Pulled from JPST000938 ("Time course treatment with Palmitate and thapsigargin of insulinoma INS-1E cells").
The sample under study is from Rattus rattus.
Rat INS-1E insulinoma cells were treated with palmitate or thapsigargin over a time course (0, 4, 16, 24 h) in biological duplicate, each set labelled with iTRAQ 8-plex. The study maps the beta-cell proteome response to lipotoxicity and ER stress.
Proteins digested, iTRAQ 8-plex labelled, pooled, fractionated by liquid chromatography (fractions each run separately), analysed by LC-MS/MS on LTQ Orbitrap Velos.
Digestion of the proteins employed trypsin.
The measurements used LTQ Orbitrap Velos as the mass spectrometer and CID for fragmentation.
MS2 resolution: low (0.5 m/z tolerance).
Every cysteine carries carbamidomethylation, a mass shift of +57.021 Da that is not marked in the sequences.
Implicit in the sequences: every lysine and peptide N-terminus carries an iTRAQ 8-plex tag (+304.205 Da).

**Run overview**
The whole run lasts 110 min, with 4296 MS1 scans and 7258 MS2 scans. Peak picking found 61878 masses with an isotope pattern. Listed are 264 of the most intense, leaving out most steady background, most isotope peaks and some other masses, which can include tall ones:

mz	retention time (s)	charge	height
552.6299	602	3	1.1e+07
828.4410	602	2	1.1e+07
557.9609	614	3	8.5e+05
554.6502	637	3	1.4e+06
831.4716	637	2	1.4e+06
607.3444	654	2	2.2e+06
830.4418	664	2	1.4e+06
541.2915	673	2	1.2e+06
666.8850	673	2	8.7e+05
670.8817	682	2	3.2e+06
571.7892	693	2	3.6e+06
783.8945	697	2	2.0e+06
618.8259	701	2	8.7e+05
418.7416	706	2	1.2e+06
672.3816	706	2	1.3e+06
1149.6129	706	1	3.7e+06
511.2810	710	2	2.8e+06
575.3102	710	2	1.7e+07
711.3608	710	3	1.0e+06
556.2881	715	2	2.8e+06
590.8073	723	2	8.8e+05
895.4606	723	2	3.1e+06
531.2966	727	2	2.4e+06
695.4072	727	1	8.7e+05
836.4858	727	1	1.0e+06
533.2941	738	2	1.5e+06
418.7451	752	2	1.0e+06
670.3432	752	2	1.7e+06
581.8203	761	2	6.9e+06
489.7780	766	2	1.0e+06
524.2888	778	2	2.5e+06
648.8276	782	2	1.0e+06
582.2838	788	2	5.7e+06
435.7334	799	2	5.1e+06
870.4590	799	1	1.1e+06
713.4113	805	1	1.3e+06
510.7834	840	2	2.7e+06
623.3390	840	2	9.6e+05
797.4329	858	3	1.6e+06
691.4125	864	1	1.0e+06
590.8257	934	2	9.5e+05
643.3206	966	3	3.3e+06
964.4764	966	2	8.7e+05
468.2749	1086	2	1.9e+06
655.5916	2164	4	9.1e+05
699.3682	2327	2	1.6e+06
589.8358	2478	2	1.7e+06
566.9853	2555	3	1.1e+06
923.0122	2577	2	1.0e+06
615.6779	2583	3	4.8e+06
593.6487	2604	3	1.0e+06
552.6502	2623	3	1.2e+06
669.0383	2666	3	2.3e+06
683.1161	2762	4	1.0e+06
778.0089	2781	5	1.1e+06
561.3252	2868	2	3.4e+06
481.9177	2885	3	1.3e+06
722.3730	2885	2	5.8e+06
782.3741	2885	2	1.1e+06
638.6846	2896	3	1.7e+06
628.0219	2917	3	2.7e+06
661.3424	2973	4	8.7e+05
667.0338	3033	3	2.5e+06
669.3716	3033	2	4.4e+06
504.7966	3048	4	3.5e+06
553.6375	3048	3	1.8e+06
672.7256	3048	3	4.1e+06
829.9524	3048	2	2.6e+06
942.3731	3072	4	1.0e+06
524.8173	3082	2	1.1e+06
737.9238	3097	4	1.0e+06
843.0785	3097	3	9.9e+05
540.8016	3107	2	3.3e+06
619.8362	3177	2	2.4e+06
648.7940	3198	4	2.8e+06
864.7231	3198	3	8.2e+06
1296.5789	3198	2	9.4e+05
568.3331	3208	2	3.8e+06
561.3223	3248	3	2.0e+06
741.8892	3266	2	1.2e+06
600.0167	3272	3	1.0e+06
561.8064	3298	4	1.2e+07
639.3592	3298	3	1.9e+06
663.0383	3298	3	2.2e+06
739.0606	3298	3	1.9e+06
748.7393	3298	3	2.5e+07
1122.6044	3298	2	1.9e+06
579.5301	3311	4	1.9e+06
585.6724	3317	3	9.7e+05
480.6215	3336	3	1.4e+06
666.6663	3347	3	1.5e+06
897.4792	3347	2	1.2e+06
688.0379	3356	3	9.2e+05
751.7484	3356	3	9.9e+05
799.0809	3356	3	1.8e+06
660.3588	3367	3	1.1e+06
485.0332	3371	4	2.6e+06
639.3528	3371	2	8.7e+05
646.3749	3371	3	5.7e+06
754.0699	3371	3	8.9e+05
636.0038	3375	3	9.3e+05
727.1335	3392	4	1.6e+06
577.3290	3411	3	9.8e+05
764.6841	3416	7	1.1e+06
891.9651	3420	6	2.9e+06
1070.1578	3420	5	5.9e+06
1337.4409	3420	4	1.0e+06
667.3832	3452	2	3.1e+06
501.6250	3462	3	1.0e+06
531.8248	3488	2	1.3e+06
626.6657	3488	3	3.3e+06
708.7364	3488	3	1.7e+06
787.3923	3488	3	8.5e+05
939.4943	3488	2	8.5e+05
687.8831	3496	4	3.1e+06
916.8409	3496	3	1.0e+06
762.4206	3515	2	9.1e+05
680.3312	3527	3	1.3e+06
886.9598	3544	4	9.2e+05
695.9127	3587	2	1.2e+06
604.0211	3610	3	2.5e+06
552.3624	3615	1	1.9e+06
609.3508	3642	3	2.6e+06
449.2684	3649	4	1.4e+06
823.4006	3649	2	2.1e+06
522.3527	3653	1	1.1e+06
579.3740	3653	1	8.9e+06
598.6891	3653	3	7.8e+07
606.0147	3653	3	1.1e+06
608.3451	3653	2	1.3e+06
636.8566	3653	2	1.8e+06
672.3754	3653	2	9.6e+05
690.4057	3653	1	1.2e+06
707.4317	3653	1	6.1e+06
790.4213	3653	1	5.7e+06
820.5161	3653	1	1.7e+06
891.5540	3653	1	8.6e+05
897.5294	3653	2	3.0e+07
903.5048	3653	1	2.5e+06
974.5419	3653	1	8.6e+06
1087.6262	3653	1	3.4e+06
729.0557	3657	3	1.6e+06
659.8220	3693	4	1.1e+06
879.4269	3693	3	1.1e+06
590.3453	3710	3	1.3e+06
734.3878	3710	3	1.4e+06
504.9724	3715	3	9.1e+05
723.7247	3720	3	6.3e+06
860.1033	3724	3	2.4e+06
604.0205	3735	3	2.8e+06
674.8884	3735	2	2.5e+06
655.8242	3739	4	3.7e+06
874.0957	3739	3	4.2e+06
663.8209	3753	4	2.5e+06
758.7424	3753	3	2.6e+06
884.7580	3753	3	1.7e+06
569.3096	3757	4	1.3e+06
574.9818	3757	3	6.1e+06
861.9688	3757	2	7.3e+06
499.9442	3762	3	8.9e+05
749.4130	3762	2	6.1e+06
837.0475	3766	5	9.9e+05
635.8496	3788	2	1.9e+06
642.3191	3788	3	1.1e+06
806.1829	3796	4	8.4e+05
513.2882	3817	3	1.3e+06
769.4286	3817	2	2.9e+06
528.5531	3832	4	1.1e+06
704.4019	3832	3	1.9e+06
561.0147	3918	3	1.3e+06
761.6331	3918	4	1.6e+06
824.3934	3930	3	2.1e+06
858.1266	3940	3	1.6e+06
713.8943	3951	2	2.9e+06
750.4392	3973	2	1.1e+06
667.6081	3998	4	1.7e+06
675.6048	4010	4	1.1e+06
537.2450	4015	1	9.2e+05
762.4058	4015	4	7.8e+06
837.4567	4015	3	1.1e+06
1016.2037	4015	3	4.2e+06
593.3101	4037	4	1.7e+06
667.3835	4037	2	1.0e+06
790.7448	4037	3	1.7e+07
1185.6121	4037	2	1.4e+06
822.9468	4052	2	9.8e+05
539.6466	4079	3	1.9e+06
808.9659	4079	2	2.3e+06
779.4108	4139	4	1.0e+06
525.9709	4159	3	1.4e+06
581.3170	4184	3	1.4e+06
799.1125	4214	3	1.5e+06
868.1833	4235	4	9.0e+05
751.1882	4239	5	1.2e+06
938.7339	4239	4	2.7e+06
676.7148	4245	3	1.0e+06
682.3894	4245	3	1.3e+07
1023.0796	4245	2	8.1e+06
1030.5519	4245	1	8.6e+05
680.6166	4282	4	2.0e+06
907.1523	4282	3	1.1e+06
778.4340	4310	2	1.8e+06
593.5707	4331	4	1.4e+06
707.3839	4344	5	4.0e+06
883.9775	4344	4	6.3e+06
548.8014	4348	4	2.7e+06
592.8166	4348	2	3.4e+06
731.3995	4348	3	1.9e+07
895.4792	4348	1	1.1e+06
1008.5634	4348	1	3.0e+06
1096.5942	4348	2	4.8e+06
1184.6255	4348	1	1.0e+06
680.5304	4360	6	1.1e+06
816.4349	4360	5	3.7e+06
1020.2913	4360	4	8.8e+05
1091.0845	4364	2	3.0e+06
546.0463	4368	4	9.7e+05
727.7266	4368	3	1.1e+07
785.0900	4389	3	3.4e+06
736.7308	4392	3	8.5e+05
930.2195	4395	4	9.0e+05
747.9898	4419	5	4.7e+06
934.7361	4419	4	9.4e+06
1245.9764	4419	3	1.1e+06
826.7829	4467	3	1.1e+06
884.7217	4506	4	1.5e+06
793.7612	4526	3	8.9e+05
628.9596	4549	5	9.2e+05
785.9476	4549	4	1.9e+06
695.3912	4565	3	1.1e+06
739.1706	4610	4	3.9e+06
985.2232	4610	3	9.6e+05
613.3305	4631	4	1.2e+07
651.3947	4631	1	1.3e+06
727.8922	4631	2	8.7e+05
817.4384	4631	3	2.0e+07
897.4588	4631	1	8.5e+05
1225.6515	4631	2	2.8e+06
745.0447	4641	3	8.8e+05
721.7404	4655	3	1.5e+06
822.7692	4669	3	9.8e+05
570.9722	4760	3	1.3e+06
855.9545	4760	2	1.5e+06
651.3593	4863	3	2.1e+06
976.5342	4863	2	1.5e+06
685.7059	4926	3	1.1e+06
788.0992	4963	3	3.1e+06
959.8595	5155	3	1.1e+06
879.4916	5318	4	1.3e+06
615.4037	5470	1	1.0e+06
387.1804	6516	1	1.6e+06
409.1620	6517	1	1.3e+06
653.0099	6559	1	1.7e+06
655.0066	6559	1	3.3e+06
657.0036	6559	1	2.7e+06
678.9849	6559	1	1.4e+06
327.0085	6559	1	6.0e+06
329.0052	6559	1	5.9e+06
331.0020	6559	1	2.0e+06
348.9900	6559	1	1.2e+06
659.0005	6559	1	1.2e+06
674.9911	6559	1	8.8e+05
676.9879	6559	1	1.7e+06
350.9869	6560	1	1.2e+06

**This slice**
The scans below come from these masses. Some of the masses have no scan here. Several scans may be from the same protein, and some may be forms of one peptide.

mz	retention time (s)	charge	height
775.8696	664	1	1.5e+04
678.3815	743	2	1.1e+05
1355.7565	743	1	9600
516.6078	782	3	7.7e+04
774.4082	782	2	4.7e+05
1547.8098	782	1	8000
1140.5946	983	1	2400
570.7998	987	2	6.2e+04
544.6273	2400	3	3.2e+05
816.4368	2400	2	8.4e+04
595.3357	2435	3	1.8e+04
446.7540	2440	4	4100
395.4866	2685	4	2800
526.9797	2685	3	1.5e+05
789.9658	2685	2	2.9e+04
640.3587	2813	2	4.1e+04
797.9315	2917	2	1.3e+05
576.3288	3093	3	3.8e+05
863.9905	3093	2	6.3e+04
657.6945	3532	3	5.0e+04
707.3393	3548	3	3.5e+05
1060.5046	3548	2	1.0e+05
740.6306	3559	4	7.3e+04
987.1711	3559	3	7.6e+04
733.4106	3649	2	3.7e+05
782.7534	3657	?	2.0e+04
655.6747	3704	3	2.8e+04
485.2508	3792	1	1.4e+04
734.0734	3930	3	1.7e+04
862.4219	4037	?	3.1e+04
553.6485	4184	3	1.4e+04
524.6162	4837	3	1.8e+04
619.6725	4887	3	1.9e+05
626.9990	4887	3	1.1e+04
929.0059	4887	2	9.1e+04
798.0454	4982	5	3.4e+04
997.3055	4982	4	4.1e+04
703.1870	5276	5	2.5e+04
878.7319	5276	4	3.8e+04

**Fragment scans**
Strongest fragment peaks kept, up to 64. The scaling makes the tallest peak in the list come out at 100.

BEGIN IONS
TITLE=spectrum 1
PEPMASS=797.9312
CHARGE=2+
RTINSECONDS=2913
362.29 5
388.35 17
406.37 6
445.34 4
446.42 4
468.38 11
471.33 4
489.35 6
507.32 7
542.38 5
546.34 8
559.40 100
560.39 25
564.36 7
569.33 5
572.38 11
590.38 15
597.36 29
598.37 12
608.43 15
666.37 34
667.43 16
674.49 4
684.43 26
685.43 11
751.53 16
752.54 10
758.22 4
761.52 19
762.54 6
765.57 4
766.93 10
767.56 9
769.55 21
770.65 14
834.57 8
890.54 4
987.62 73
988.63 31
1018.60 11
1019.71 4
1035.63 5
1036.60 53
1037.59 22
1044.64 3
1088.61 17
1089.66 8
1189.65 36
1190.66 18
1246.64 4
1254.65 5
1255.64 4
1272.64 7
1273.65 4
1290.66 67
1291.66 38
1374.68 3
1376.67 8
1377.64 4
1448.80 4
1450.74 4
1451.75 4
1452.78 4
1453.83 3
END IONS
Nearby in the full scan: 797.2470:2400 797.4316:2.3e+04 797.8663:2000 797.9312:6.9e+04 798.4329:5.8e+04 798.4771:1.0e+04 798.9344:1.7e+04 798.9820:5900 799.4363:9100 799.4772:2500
Top hit: TTTPESDLGTLR - confident
Fragment matches: 406.37 (b1) | 489.35 (b2-H2O) | 507.32 (b2) | 542.38 (y5-NH3) | 559.40 (y5) | 560.39 (y5 M+1) | 590.38 (b3-H2O) | 608.43 (b3) | 674.49 (y6) | 761.52 (y7) | 762.54 (y7 M+1) | 834.57 (b5) | 890.54 (y8) | 987.62 (y9) | 988.63 (y9 M+1) | 1018.60 (b7-H2O) | 1019.71 (b7-H2O M+1) | 1036.60 (b7) | 1037.59 (b7 M+1) | 1088.61 (y10) | 1089.66 (y10 M+1) | 1189.65 (y11) | 1190.66 (y11 M+1)

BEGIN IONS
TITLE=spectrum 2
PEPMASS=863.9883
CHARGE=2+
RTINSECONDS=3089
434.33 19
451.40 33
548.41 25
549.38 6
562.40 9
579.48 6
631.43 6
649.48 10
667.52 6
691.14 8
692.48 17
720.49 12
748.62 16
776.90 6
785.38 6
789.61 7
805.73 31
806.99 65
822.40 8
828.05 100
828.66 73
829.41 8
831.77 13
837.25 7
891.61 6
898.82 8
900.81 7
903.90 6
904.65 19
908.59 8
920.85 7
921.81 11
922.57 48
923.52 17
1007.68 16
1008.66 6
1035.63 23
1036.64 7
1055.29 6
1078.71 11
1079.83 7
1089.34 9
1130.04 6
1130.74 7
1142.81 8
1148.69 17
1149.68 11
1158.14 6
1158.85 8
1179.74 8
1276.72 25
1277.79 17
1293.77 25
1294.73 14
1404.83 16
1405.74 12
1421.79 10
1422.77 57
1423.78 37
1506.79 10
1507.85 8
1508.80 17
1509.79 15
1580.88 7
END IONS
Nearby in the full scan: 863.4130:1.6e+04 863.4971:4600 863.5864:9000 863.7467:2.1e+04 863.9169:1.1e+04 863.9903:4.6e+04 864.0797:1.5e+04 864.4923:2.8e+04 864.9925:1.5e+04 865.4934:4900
Top hit: ENTASDILQK - confident
Fragment matches: 434.33 (b1) | 451.40 (y1) | 548.41 (b2) | 549.38 (b2 M+1) | 562.40 (y2-NH3) | 579.48 (y2) | 631.43 (b3-H2O) | 649.48 (b3) | 692.48 (y3) | 720.49 (b4) | 789.61 (b5-H2O) | 805.73 (y4) | 922.57 (b6) | 923.52 (b6 M+1) | 1007.68 (y6) | 1008.66 (y6 M+1) | 1035.63 (b7) | 1036.64 (b7 M+1) | 1078.71 (y7) | 1079.83 (y7 M+1) | 1130.74 (b8-H2O) | 1148.69 (b8) | 1149.68 (b8 M+1) | 1179.74 (y8) | 1276.72 (b9) | 1277.79 (b9 M+1) | 1293.77 (y9) | 1294.73 (y9 M+1)

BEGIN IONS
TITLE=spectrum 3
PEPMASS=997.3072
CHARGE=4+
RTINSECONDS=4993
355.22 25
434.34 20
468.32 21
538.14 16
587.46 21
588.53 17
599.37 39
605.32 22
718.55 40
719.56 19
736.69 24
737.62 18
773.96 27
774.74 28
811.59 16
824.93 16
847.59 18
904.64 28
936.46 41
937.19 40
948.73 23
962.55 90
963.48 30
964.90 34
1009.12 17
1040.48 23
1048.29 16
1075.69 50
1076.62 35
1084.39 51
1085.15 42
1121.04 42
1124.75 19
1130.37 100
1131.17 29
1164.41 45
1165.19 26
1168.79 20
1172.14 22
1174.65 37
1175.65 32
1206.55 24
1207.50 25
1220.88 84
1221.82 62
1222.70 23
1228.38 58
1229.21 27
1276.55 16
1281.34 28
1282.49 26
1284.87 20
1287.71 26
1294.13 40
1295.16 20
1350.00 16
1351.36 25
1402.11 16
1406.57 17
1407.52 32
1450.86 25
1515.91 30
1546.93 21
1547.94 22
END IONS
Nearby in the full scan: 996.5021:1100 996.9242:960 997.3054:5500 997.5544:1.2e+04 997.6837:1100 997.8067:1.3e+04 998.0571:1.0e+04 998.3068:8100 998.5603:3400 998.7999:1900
Top hit: GNEIEDLVLLDEESRPVNLPPALKHPQELL - confident
Fragment matches: 587.46 (b3-H2O) | 599.37 (y5) | 605.32 (b3) | 718.55 (b4) | 719.56 (b4 M+1) | 773.96 (y11 2+) | 824.93 (y19 3+) | 847.59 (b5) | 937.19 (y14 2+) | 962.55 (b6) | 963.48 (b6 M+1) | 1009.12 (b15 2+ or y24 3+) | 1075.69 (b7) | 1076.62 (b7 M+1) | 1130.37 (b25 3+) | 1164.41 (b18 2+) | 1168.79 (y7) | 1172.14 (y18 2+) | 1174.65 (b8) | 1175.65 (b8 M+1) | 1220.88 (b19 2+) | 1284.87 (y20-H2O 2+) | 1287.71 (b9) | 1294.13 (y20 2+) | 1515.91 (b11) | 1546.93 (y11) | 1547.94 (y11 M+1)

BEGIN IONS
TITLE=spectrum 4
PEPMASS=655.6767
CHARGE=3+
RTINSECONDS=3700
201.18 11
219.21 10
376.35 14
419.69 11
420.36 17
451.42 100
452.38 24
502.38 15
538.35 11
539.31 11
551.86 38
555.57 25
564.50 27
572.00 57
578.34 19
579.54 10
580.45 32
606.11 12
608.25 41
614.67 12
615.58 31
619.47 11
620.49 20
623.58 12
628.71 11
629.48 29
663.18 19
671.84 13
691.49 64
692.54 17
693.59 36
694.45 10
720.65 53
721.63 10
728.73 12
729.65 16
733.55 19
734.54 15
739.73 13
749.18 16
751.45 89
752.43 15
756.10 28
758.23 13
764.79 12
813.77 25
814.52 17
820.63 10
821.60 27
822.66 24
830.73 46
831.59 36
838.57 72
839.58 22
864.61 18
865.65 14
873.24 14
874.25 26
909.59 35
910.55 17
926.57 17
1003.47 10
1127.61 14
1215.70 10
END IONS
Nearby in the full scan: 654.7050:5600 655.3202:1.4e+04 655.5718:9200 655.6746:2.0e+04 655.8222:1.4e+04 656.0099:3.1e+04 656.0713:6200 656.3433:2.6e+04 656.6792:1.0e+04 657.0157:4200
Top hit: unidentified

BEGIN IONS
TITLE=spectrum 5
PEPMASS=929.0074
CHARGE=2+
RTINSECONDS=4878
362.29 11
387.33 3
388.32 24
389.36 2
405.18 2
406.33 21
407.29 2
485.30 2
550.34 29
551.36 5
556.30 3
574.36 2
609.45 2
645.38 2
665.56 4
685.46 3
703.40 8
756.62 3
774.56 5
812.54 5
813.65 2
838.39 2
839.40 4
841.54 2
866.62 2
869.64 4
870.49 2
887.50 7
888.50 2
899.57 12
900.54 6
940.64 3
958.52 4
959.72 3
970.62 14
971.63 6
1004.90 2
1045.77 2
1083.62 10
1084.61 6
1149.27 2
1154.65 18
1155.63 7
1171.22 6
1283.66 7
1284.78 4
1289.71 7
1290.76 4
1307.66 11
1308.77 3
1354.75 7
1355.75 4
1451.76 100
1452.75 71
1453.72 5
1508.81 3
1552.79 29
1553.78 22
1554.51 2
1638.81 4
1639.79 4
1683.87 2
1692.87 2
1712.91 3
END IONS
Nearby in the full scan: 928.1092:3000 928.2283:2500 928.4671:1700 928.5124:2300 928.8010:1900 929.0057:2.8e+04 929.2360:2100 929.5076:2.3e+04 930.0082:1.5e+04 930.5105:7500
Top hit: TPAEALASFDYIVR - confident
Fragment matches: 387.33 (y3) | 406.33 (b1) | 407.29 (b1 M+1) | 485.30 (b2-H2O) | 550.34 (y4) | 551.36 (y4 M+1) | 556.30 (b3-H2O) | 574.36 (b3) | 685.46 (b4-H2O) | 703.40 (b4) | 774.56 (b5) | 812.54 (y6) | 813.65 (y6 M+1) | 869.64 (b6-H2O) | 887.50 (b6) | 888.50 (b6 M+1) | 899.57 (y7) | 900.54 (y7 M+1) | 940.64 (b7-H2O) | 958.52 (b7) | 959.72 (b7 M+1) | 970.62 (y8) | 971.63 (y8 M+1) | 1083.62 (y9) | 1084.61 (y9 M+1) | 1154.65 (y10) | 1155.63 (y10 M+1) | 1283.66 (y11) | 1284.78 (y11 M+1) | 1289.71 (b10-H2O) | 1290.76 (b10-H2O M+1) | 1307.66 (b10) | 1308.77 (b10 M+1) | 1354.75 (y12) | 1355.75 (y12 M+1) | 1451.76 (y13) | 1452.75 (y13 M+1)

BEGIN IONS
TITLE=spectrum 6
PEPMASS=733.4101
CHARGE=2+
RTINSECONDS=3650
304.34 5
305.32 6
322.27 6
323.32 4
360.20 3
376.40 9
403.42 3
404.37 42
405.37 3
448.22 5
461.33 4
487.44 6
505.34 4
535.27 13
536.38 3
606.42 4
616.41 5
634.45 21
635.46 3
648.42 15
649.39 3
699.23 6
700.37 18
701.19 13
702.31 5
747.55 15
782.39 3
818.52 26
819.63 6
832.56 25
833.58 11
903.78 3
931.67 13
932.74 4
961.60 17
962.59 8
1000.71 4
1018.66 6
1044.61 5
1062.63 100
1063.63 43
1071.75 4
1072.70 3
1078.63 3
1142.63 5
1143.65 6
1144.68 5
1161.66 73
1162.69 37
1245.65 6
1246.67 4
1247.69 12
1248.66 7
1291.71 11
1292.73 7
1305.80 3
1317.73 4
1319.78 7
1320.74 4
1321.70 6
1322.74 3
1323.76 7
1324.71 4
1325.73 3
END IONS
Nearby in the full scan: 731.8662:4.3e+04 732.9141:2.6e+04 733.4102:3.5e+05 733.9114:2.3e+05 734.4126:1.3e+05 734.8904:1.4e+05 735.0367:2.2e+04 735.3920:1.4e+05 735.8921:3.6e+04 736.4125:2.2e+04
Top hit: VTELALSASDR - confident
Fragment matches: 376.40 (a1) | 404.37 (b1) | 405.37 (b1 M+1) | 448.22 (y4) | 487.44 (b2-H2O) | 505.34 (b2) | 535.27 (y5) | 536.38 (y5 M+1) | 606.42 (a3) | 616.41 (b3-H2O) | 634.45 (b3) | 635.46 (b3 M+1) | 648.42 (y6) | 649.39 (y6 M+1) | 747.55 (b4) | 818.52 (b5) | 819.63 (b5 M+1) | 832.56 (y8) | 833.58 (y8 M+1) | 931.67 (b6) | 932.74 (b6 M+1) | 961.60 (y9) | 962.59 (y9 M+1) | 1000.71 (b7-H2O) | 1018.66 (b7) | 1044.61 (y10-H2O) | 1062.63 (y10) | 1063.63 (y10 M+1) | 1071.75 (b8-H2O) | 1072.70 (b8-H2O M+1) | 1291.71 (b10) | 1292.73 (b10 M+1)

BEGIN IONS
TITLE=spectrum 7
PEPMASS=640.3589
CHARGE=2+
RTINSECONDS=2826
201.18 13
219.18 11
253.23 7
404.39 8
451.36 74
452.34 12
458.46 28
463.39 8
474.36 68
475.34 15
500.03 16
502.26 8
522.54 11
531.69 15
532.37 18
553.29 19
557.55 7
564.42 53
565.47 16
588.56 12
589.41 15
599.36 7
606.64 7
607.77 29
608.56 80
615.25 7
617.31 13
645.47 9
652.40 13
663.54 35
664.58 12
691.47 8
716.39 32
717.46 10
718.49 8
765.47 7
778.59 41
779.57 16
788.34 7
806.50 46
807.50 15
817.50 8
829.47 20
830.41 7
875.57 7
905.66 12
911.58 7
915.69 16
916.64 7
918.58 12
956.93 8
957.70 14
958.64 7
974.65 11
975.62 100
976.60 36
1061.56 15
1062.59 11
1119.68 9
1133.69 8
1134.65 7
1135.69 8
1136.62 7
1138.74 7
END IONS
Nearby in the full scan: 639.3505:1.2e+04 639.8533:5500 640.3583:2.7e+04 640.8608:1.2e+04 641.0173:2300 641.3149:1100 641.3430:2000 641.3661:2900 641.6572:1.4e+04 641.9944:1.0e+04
Top hit: GTVEDVISR - confident
Fragment matches: 463.39 (b2) | 474.36 (y4) | 475.34 (y4 M+1) | 589.41 (y5) | 691.47 (b4) | 788.34 (b5-H2O) | 806.50 (b5) | 807.50 (b5 M+1) | 817.50 (y7) | 905.66 (b6) | 918.58 (y8)

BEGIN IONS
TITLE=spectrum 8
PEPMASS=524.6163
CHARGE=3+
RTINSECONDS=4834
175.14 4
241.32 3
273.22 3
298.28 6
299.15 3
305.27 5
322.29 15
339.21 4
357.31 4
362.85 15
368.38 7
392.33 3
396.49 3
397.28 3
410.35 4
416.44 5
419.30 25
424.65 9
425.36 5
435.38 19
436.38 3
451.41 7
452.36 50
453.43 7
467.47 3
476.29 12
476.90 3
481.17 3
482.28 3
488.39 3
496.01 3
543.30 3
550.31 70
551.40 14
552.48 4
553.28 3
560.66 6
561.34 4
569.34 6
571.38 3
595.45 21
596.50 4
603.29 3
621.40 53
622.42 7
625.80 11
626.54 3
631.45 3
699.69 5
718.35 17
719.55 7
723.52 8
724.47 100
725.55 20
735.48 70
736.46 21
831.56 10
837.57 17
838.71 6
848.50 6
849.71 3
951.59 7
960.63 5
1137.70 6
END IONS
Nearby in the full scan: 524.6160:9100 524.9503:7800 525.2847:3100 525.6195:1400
Top hit: EYQEVALYPR - unlikely
Fragment matches: 175.14 (y1) | 424.65 (y7 2+) | 435.38 (y3) | 436.38 (y3 M+1) | 488.39 (y8 2+) | 699.69 (b9 2+) | 718.35 (y6) | 837.57 (b4-NH3) | 838.71 (b4-NH3 M+1) | 1137.70 (b7)

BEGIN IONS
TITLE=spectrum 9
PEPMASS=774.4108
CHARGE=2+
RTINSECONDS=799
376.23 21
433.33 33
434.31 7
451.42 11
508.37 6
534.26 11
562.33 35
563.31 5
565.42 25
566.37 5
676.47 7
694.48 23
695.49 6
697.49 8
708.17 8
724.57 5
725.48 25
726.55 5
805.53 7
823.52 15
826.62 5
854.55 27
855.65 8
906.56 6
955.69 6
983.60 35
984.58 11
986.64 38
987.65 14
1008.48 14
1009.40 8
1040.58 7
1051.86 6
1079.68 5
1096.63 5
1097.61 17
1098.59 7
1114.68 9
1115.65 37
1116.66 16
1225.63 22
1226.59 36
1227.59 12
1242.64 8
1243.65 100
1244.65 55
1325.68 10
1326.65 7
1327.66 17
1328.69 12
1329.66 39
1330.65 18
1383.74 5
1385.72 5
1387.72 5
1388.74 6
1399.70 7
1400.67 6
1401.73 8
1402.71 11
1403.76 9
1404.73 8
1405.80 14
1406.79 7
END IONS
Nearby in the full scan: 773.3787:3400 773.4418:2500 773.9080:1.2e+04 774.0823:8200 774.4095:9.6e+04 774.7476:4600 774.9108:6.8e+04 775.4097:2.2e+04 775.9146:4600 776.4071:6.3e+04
Top hit: QEYEEGGK - confident
Fragment matches: 433.33 (b1) | 451.42 (y1) | 508.37 (y2) | 562.33 (b2) | 563.31 (b2 M+1) | 565.42 (y3) | 566.37 (y3 M+1) | 676.47 (y4-H2O) | 694.48 (y4) | 695.49 (y4 M+1) | 697.49 (a3) | 725.48 (b3) | 726.55 (b3 M+1) | 805.53 (y5-H2O) | 823.52 (y5) | 854.55 (b4) | 855.65 (b4 M+1) | 983.60 (b5) | 984.58 (b5 M+1) | 986.64 (y6) | 987.65 (y6 M+1) | 1040.58 (b6) | 1079.68 (b7-H2O) | 1097.61 (b7) | 1115.65 (y7) | 1116.66 (y7 M+1)

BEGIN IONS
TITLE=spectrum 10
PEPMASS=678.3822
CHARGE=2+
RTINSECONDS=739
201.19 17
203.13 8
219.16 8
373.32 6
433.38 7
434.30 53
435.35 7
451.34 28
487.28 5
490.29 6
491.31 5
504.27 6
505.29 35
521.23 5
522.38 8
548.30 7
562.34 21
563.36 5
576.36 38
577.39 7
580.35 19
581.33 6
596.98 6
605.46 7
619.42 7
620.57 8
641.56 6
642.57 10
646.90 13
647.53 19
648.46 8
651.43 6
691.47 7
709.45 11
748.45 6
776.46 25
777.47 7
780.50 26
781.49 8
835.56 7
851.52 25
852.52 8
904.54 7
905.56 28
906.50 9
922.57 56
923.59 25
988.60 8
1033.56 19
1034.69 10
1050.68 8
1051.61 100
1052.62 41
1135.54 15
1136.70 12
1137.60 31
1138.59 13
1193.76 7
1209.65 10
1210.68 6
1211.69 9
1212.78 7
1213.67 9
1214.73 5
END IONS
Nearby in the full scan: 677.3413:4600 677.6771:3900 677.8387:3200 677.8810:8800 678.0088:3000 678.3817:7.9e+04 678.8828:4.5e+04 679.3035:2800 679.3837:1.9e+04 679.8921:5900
Top hit: EAAAEEK - confident
Fragment matches: 433.38 (y1-H2O) | 434.30 (b1) | 435.35 (b1 M+1) | 451.34 (y1) | 487.28 (b2-H2O) | 505.29 (b2) | 548.30 (a3) | 562.34 (y2-H2O) | 576.36 (b3) | 577.39 (b3 M+1) | 580.35 (y2) | 581.33 (y2 M+1) | 619.42 (a4) | 647.53 (b4) | 648.46 (b4 M+1) | 691.47 (y3-H2O) | 709.45 (y3) | 748.45 (a5) | 776.46 (b5) | 777.47 (b5 M+1) | 780.50 (y4) | 781.49 (y4 M+1) | 851.52 (y5) | 852.52 (y5 M+1) | 904.54 (y6-H2O) | 905.56 (b6 or y6-NH3) | 922.57 (y6) | 923.59 (y6 M+1)

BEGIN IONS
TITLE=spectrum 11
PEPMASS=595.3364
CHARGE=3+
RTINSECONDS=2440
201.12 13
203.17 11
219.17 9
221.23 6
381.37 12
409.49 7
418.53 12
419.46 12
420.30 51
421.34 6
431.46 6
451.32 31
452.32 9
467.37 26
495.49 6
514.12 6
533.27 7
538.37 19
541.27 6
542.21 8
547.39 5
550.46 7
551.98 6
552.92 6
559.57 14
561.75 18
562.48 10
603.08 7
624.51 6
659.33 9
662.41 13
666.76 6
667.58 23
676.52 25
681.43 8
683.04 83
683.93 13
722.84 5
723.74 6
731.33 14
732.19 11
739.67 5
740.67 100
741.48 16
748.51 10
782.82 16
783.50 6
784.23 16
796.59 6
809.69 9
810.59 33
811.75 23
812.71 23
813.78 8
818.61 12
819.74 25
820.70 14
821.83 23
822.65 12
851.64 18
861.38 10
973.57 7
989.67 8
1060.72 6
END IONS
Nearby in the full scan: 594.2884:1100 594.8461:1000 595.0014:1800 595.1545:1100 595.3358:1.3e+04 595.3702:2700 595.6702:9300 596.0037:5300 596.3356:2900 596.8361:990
Top hit: DLERDGLTEK - confident
Fragment matches: 420.30 (b1) | 421.34 (b1 M+1) | 451.32 (y1) | 452.32 (y1 M+1) | 467.37 (b5 2+) | 533.27 (b2) | 561.75 (y7 2+) | 603.08 (b8 2+) | 662.41 (b3) | 667.58 (b9 2+) | 681.43 (y3) | 683.04 (y9 2+) | 818.61 (b4) | 851.64 (y5) | 973.57 (b6-NH3)

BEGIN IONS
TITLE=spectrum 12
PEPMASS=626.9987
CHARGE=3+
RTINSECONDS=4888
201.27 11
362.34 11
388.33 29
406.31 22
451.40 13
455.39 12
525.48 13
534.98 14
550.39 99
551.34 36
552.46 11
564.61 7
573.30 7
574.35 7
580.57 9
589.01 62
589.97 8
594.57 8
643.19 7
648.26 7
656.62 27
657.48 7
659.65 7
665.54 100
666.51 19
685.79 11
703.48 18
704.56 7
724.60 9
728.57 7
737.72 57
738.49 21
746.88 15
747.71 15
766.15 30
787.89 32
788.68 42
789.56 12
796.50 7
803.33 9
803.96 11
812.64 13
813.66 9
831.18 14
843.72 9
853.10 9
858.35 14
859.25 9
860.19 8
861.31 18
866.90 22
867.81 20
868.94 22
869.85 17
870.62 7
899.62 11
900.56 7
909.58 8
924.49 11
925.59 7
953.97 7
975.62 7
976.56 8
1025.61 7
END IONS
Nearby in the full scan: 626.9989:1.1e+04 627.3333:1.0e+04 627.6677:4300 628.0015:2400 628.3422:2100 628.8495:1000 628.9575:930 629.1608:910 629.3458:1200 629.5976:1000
Top hit: unidentified

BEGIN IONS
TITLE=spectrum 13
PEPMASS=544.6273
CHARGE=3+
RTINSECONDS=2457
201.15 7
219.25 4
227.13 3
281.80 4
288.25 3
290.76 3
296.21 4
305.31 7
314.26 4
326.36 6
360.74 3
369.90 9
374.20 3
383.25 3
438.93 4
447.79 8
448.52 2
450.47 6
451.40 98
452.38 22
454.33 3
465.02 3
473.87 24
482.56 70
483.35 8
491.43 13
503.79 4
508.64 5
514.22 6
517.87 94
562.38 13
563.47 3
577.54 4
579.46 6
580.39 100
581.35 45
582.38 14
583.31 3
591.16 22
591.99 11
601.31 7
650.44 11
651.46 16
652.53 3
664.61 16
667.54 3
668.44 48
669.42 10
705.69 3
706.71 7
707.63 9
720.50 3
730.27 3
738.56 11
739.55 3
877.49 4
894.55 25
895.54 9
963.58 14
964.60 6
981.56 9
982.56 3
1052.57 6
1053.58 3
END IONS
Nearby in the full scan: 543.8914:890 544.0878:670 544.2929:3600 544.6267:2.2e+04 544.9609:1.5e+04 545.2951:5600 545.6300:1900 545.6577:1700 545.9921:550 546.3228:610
Top hit: FESPESAEK - confident
Fragment matches: 290.76 (y2 2+) | 369.90 (y4 2+) | 383.25 (b4 2+) | 447.79 (b5 2+) | 451.40 (y1) | 473.87 (y6-H2O 2+) | 482.56 (b6-H2O 2+ or y6 2+) | 491.43 (b6 2+) | 562.38 (y2-H2O) | 563.47 (y2-H2O M+1) | 580.39 (y2) | 591.16 (y8 2+ or b8 2+) | 650.44 (b3-H2O) | 651.46 (y3) | 652.53 (y3 M+1) | 668.44 (b3) | 669.42 (b3 M+1) | 720.50 (y4-H2O) | 738.56 (y4) | 739.55 (y4 M+1) | 894.55 (b5) | 895.54 (b5 M+1) | 963.58 (b6-H2O) | 981.56 (b6) | 982.56 (b6 M+1) | 1052.57 (b7) | 1053.58 (b7 M+1)

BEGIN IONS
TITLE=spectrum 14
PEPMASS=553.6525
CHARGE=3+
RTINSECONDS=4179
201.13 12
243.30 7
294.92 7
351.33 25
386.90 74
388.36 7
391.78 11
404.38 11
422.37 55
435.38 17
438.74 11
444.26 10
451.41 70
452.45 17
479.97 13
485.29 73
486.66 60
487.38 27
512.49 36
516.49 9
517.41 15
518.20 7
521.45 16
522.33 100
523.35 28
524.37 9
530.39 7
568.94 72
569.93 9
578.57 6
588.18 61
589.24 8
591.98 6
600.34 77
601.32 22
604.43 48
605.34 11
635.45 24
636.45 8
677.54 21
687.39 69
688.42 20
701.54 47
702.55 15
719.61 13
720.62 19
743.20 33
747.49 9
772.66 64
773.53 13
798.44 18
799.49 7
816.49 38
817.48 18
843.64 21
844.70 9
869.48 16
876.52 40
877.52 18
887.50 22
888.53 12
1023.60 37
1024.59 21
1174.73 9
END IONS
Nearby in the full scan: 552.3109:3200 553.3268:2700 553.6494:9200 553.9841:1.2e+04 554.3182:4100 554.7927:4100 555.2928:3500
Top hit: VLALAAESDPNVR - probable
Fragment matches: 243.30 (y4 2+) | 294.92 (b3 2+) | 351.33 (b4 2+) | 388.36 (y3) | 404.38 (b1) | 422.37 (b6 2+) | 435.38 (y8-H2O 2+) | 444.26 (y8 2+) | 479.97 (y9 2+) | 485.29 (y4) | 486.66 (b7 2+) | 517.41 (b2) | 521.45 (b8-H2O 2+) | 530.39 (b8 2+) | 588.18 (b9 2+) | 600.34 (y5) | 601.32 (y5 M+1) | 687.39 (y6) | 688.42 (y6 M+1) | 701.54 (b4) | 702.55 (b4 M+1) | 743.20 (b12 2+) | 772.66 (b5) | 773.53 (b5 M+1) | 798.44 (y7-H2O) | 799.49 (y7-H2O M+1) | 816.49 (y7) | 817.48 (y7 M+1) | 843.64 (b6) | 844.70 (b6 M+1) | 869.48 (y8-H2O) | 887.50 (y8) | 888.53 (y8 M+1) | 1174.73 (b9)

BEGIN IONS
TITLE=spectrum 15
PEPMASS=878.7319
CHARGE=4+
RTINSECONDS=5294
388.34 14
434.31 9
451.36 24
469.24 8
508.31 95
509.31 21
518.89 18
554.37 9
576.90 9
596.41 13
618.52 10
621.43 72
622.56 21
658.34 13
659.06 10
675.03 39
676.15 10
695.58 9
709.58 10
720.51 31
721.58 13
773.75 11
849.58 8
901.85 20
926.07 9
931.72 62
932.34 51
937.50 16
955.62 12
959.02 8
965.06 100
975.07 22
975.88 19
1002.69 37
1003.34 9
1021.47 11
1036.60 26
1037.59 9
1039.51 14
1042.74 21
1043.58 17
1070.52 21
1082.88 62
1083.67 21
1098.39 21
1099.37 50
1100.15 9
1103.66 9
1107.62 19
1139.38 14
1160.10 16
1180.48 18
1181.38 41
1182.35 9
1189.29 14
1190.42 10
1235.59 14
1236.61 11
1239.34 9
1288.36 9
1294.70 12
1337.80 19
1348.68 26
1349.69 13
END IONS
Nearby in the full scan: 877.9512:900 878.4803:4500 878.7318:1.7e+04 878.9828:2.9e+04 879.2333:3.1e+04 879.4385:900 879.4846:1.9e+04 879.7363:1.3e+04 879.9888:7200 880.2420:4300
Top hit: EVM[Oxidation]QEVAQLSQFDEELYKVIGK - confident
Fragment matches: 434.31 (b1) | 451.36 (y1) | 508.31 (y2) | 509.31 (y2 M+1) | 576.90 (y5 2+) | 621.43 (y3) | 622.56 (y3 M+1) | 675.03 (b9 2+) | 720.51 (y4) | 721.58 (y4 M+1) | 937.50 (b5) | 975.07 (y11 2+) | 1036.60 (b6) | 1037.59 (b6 M+1) | 1042.74 (b15 2+) | 1082.88 (y13 2+) | 1099.37 (b16 2+) | 1107.62 (b7) | 1139.38 (y14 2+) | 1235.59 (b8) | 1236.61 (b8 M+1) | 1288.36 (y17 2+) | 1348.68 (b9) | 1349.69 (b9 M+1)

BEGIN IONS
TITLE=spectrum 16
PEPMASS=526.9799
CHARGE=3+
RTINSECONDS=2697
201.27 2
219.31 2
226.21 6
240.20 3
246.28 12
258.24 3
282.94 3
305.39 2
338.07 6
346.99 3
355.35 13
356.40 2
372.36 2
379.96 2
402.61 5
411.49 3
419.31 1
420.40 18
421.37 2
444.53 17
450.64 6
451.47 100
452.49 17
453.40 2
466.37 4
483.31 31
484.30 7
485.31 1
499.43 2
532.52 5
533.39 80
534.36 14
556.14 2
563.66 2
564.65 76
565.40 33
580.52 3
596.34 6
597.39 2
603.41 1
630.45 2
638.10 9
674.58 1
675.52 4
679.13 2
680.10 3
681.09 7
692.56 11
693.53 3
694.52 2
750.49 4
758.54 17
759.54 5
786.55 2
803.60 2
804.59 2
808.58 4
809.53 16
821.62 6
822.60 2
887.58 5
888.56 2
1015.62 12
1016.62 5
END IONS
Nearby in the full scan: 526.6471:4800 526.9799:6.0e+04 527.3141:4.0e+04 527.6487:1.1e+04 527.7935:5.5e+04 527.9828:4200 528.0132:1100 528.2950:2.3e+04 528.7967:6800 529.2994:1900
Top hit: DIPQEQLK - probable
Fragment matches: 226.21 (y1 2+) | 282.94 (y2 2+) | 379.96 (b4 2+) | 411.49 (y4 2+) | 420.40 (b1) | 421.37 (b1 M+1) | 444.53 (b5 2+) | 451.47 (y1) | 452.49 (y1 M+1) | 499.43 (b6-H2O 2+) | 533.39 (b2) | 534.36 (b2 M+1) | 564.65 (y2 or b7 2+) | 580.52 (y7 2+) | 630.45 (b3) | 675.52 (y3-NH3) | 692.56 (y3) | 693.53 (y3 M+1) | 758.54 (b4) | 759.54 (b4 M+1) | 821.62 (y4) | 822.60 (y4 M+1) | 887.58 (b5) | 888.56 (b5 M+1) | 1015.62 (b6) | 1016.62 (b6 M+1)

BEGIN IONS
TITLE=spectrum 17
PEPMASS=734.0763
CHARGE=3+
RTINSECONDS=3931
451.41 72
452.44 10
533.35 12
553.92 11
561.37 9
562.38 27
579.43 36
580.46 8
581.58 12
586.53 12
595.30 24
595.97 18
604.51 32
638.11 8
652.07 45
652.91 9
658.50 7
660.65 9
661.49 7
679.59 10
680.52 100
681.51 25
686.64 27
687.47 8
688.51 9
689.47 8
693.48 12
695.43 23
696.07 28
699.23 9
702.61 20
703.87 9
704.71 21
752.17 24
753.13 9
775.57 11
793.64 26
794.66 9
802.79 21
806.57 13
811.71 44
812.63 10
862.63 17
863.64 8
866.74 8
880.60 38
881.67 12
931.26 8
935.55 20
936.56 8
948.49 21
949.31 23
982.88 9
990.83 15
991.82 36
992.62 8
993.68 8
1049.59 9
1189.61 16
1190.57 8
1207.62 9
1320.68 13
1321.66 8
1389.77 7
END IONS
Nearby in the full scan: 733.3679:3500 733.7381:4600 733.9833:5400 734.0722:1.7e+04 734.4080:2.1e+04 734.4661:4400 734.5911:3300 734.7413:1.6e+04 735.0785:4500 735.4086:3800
Top hit: DLCLENGTLSLTQK - confident
Fragment matches: 451.41 (y1) | 452.44 (y1 M+1) | 533.35 (b2) | 553.92 (b7 2+) | 562.38 (y2-NH3) | 579.43 (y2) | 580.46 (y2 M+1) | 604.51 (b8 2+) | 652.07 (b9-H2O 2+) | 680.52 (y3) | 681.51 (y3 M+1) | 693.48 (b3) | 695.43 (b10-H2O 2+) | 704.71 (b10 2+) | 752.17 (b11-H2O 2+) | 775.57 (y4-H2O) | 793.64 (y4) | 794.66 (y4 M+1) | 806.57 (b4) | 811.71 (b12 2+) | 862.63 (y5-H2O) | 863.64 (y5-H2O M+1) | 866.74 (b13-H2O 2+) | 880.60 (y5) | 881.67 (y5 M+1) | 935.55 (b5) | 936.56 (b5 M+1) | 1049.59 (b6) | 1189.61 (b8-H2O) | 1190.57 (b8-H2O M+1) | 1207.62 (b8) | 1320.68 (b9) | 1321.66 (b9 M+1) | 1389.77 (b10-H2O)

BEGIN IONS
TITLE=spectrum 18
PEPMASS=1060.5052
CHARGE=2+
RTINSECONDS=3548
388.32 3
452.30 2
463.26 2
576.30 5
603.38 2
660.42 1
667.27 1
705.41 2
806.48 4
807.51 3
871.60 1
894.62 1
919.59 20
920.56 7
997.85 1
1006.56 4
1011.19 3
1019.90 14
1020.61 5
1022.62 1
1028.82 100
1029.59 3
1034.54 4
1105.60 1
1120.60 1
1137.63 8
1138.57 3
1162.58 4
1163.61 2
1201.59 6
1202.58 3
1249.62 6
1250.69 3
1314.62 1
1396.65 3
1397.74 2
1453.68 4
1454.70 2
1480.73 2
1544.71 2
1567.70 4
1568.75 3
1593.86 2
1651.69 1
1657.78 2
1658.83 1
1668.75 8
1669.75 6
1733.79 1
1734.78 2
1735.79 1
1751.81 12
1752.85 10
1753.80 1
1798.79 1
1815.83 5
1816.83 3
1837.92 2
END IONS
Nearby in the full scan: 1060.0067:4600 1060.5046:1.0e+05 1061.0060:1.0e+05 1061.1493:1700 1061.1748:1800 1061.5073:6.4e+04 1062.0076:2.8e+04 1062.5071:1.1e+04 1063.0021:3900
Top hit: M[Oxidation]TNGFSGADLTEICQR - confident
Fragment matches: 452.30 (b1) | 463.26 (y3) | 576.30 (y4) | 705.41 (y5) | 806.48 (y6) | 919.59 (y7) | 920.56 (y7 M+1) | 1034.54 (y8) | 1162.58 (y10) | 1163.61 (y10 M+1) | 1201.59 (b9) | 1202.58 (b9 M+1) | 1249.62 (y11) | 1250.69 (y11 M+1) | 1314.62 (b10) | 1396.65 (y12) | 1453.68 (y13) | 1454.70 (y13 M+1) | 1544.71 (b12) | 1567.70 (y14) | 1568.75 (y14 M+1) | 1657.78 (b13) | 1658.83 (b13 M+1) | 1668.75 (y15) | 1669.75 (y15 M+1)

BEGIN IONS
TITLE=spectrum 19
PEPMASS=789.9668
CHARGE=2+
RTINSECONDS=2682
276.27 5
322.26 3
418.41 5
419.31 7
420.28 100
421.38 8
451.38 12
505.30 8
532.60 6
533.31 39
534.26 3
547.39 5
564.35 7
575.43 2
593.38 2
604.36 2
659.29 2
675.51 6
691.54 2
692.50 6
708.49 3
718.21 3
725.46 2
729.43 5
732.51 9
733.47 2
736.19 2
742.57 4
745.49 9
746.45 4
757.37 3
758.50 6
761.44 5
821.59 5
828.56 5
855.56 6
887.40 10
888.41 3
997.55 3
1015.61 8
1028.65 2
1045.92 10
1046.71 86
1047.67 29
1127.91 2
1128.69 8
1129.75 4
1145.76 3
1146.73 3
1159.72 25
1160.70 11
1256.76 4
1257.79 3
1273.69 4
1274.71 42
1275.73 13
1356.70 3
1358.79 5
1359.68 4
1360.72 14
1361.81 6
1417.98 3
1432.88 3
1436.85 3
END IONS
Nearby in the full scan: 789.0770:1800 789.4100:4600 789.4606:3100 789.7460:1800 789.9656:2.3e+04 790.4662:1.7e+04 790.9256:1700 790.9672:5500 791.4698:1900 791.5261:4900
Same neutral mass as scan 16, at another charge and at about the same time. Shared peaks include that scan's b1, b2, b4, b5, b6, y1, y3 and y4.
Top hit: DIPQEQLK - confident
Fragment matches: 420.28 (b1) | 421.38 (b1 M+1) | 451.38 (y1) | 505.30 (a2) | 533.31 (b2) | 534.26 (b2 M+1) | 547.39 (y2-NH3) | 564.35 (y2) | 675.51 (y3-NH3) | 692.50 (y3) | 758.50 (b4) | 821.59 (y4) | 887.40 (b5) | 888.41 (b5 M+1) | 997.55 (b6-H2O) | 1015.61 (b6) | 1028.65 (y6-H2O) | 1046.71 (y6) | 1047.67 (y6 M+1) | 1128.69 (b7) | 1129.75 (b7 M+1) | 1159.72 (y7) | 1160.70 (y7 M+1)

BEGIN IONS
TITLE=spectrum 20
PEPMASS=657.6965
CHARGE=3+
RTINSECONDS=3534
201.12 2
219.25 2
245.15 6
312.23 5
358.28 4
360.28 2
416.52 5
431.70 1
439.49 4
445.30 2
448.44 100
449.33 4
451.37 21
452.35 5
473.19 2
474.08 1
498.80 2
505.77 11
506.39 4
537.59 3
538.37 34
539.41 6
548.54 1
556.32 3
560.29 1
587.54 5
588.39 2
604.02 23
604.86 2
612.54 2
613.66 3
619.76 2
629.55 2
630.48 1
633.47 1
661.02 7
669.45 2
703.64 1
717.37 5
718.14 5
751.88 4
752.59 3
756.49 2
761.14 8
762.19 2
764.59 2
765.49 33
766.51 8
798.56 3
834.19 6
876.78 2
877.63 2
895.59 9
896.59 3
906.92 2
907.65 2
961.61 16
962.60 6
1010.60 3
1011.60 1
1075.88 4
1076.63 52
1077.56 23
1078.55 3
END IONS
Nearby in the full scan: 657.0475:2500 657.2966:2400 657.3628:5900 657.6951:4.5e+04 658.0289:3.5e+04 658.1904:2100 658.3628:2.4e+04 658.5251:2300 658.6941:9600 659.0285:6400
Top hit: M[Oxidation]AELPVDPM[Oxidation]LSK - confident
Fragment matches: 448.44 (y5 2+) | 451.37 (y1) | 452.35 (b1) | 505.77 (y6 2+) | 538.37 (y2) | 539.41 (y2 M+1) | 587.54 (b8 2+) | 604.02 (y8 2+) | 717.37 (b10 2+) | 761.14 (b11 2+) | 765.49 (b4) | 766.51 (b4 M+1) | 798.56 (y4) | 895.59 (y5) | 896.59 (y5 M+1) | 961.61 (b6) | 962.60 (b6 M+1) | 1010.60 (y6) | 1011.60 (y6 M+1) | 1076.63 (b7) | 1077.56 (b7 M+1)

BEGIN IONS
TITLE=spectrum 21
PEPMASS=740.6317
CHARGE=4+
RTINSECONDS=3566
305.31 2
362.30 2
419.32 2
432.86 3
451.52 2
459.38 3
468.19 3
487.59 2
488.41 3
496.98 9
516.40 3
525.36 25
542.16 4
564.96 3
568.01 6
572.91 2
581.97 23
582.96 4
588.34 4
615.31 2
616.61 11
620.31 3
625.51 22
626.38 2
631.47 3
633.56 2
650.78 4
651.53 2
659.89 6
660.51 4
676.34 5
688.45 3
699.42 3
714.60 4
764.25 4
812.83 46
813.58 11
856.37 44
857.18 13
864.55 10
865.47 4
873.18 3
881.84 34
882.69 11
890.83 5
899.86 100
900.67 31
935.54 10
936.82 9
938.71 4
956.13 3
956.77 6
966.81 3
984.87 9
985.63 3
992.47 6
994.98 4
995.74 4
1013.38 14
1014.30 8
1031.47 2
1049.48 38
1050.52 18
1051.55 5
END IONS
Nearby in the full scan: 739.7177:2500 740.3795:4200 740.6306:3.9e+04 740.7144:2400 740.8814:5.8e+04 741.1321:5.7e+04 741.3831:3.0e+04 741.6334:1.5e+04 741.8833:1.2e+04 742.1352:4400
Top hit: GGSGGDEAGGISSPGGIASAERPSEALLR - confident
Fragment matches: 362.30 (b1) | 419.32 (b2) | 496.98 (b9 2+) | 525.36 (b10 2+) | 581.97 (b11 2+) | 620.31 (b5) | 625.51 (b12 2+) | 688.45 (y6) | 812.83 (y16 2+) | 856.37 (y17 2+) | 864.55 (b7) | 865.47 (b7 M+1) | 899.86 (y18 2+) | 935.54 (b8) | 936.82 (b20-H2O 2+) | 956.13 (y19 2+) | 984.87 (y20 2+) | 992.47 (b9) | 1013.38 (y21 2+) | 1031.47 (b10-H2O) | 1049.48 (b10) | 1050.52 (b10 M+1)

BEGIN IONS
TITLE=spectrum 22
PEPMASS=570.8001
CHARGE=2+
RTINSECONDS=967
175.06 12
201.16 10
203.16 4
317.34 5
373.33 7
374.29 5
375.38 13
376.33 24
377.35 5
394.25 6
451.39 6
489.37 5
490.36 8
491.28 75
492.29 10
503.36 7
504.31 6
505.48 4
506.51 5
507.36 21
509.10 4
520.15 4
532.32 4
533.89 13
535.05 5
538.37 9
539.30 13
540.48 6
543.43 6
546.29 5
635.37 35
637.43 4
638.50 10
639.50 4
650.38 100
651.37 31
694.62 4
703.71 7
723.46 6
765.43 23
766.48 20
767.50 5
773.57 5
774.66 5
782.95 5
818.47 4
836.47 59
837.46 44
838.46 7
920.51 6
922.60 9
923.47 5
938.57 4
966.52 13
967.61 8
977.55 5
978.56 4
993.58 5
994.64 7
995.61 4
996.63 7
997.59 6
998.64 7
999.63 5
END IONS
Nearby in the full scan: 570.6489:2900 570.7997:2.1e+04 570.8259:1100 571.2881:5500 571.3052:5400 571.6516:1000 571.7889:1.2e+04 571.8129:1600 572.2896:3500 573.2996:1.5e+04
Top hit: ADFQAER - probable
Fragment matches: 175.06 (y1) | 375.38 (y3) | 376.33 (b1) | 377.35 (b1 M+1) | 491.28 (b2) | 492.29 (b2 M+1) | 503.36 (y4) | 638.50 (b3) | 639.50 (b3 M+1) | 650.38 (y5) | 651.37 (y5 M+1) | 765.43 (y6) | 766.48 (b4) | 767.50 (b4 M+1) | 938.57 (a6) | 966.52 (b6) | 967.61 (b6 M+1)

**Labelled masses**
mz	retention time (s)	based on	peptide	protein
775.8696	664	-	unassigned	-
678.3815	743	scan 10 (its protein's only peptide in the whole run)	EAAAEEK	Mad1l1 (rests on one peptide)
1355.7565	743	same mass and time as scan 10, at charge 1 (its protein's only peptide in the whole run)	EAAAEEK	Mad1l1 (rests on one peptide)
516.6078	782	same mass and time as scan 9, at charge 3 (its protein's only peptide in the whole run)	QEYEEGGK	Actl6b (rests on one peptide)
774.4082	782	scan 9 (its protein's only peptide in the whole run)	QEYEEGGK	Actl6b (rests on one peptide)
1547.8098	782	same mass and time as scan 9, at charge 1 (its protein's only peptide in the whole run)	QEYEEGGK	Actl6b (rests on one peptide)
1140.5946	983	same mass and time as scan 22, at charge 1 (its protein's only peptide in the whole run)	ADFQAER	Ikbkg (rests on one peptide)
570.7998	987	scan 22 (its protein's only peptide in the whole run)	ADFQAER	Ikbkg (rests on one peptide)
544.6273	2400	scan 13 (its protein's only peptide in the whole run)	FESPESAEK	Myef2 (rests on one peptide)
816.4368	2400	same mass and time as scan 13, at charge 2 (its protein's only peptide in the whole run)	FESPESAEK	Myef2 (rests on one peptide)
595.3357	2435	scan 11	DLERDGLTEK	Dnmt1
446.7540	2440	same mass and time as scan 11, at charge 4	DLERDGLTEK	Dnmt1
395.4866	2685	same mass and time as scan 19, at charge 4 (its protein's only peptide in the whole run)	DIPQEQLK	Hexd (rests on one peptide)
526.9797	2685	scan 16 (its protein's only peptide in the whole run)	DIPQEQLK	Hexd (rests on one peptide)
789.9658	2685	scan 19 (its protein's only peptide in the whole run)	DIPQEQLK	Hexd (rests on one peptide)
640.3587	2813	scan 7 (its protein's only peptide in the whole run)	GTVEDVISR	Nkrf (rests on one peptide)
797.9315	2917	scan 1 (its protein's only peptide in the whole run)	TTTPESDLGTLR	Tenm3 (rests on one peptide)
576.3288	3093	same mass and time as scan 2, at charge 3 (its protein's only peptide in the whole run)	ENTASDILQK	Dnajc11 (rests on one peptide)
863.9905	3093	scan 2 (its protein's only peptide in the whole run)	ENTASDILQK	Dnajc11 (rests on one peptide)
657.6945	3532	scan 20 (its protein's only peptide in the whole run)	M[Oxidation]AELPVDPM[Oxidation]LSK	Dhx16 (rests on one peptide)
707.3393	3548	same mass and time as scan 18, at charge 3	M[Oxidation]TNGFSGADLTEICQR	Vcp
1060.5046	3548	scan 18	M[Oxidation]TNGFSGADLTEICQR	Vcp
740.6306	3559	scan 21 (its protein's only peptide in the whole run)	GGSGGDEAGGISSPGGIASAERPSEALLR	Akap17a (rests on one peptide)
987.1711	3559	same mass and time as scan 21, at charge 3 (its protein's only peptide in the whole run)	GGSGGDEAGGISSPGGIASAERPSEALLR	Akap17a (rests on one peptide)
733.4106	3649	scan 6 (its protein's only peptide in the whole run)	VTELALSASDR	Prkdc (rests on one peptide)
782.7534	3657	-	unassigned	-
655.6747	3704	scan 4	unassigned	-
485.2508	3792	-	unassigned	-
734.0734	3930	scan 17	DLCLENGTLSLTQK	Dnmt1
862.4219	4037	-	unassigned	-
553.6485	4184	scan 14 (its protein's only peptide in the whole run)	VLALAAESDPNVR	Nrxn2 (rests on one peptide)
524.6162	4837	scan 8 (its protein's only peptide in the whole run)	EYQEVALYPR (only a guess)	C17h10orf67, if the peptide is right (rests on one peptide)
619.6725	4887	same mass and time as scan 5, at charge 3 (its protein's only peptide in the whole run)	TPAEALASFDYIVR	Ptges2 (rests on one peptide)
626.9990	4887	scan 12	unassigned	-
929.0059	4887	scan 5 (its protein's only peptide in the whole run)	TPAEALASFDYIVR	Ptges2 (rests on one peptide)
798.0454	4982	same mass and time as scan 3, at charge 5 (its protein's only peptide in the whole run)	GNEIEDLVLLDEESRPVNLPPALKHPQELL	Cdkn2aip (rests on one peptide)
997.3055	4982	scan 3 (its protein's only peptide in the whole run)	GNEIEDLVLLDEESRPVNLPPALKHPQELL	Cdkn2aip (rests on one peptide)
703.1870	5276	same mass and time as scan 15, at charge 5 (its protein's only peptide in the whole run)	EVM[Oxidation]QEVAQLSQFDEELYKVIGK	Sars1 (rests on one peptide)
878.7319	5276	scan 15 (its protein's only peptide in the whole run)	EVM[Oxidation]QEVAQLSQFDEELYKVIGK	Sars1 (rests on one peptide)

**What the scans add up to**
- Scans 11 and 17: 2 peptides of DNA (cytosine-5)-methyltransferase 1 (Dnmt1, Q9Z330, Rattus norvegicus). These scans cover residues 30-39 and 89-102 of its 1622 residues.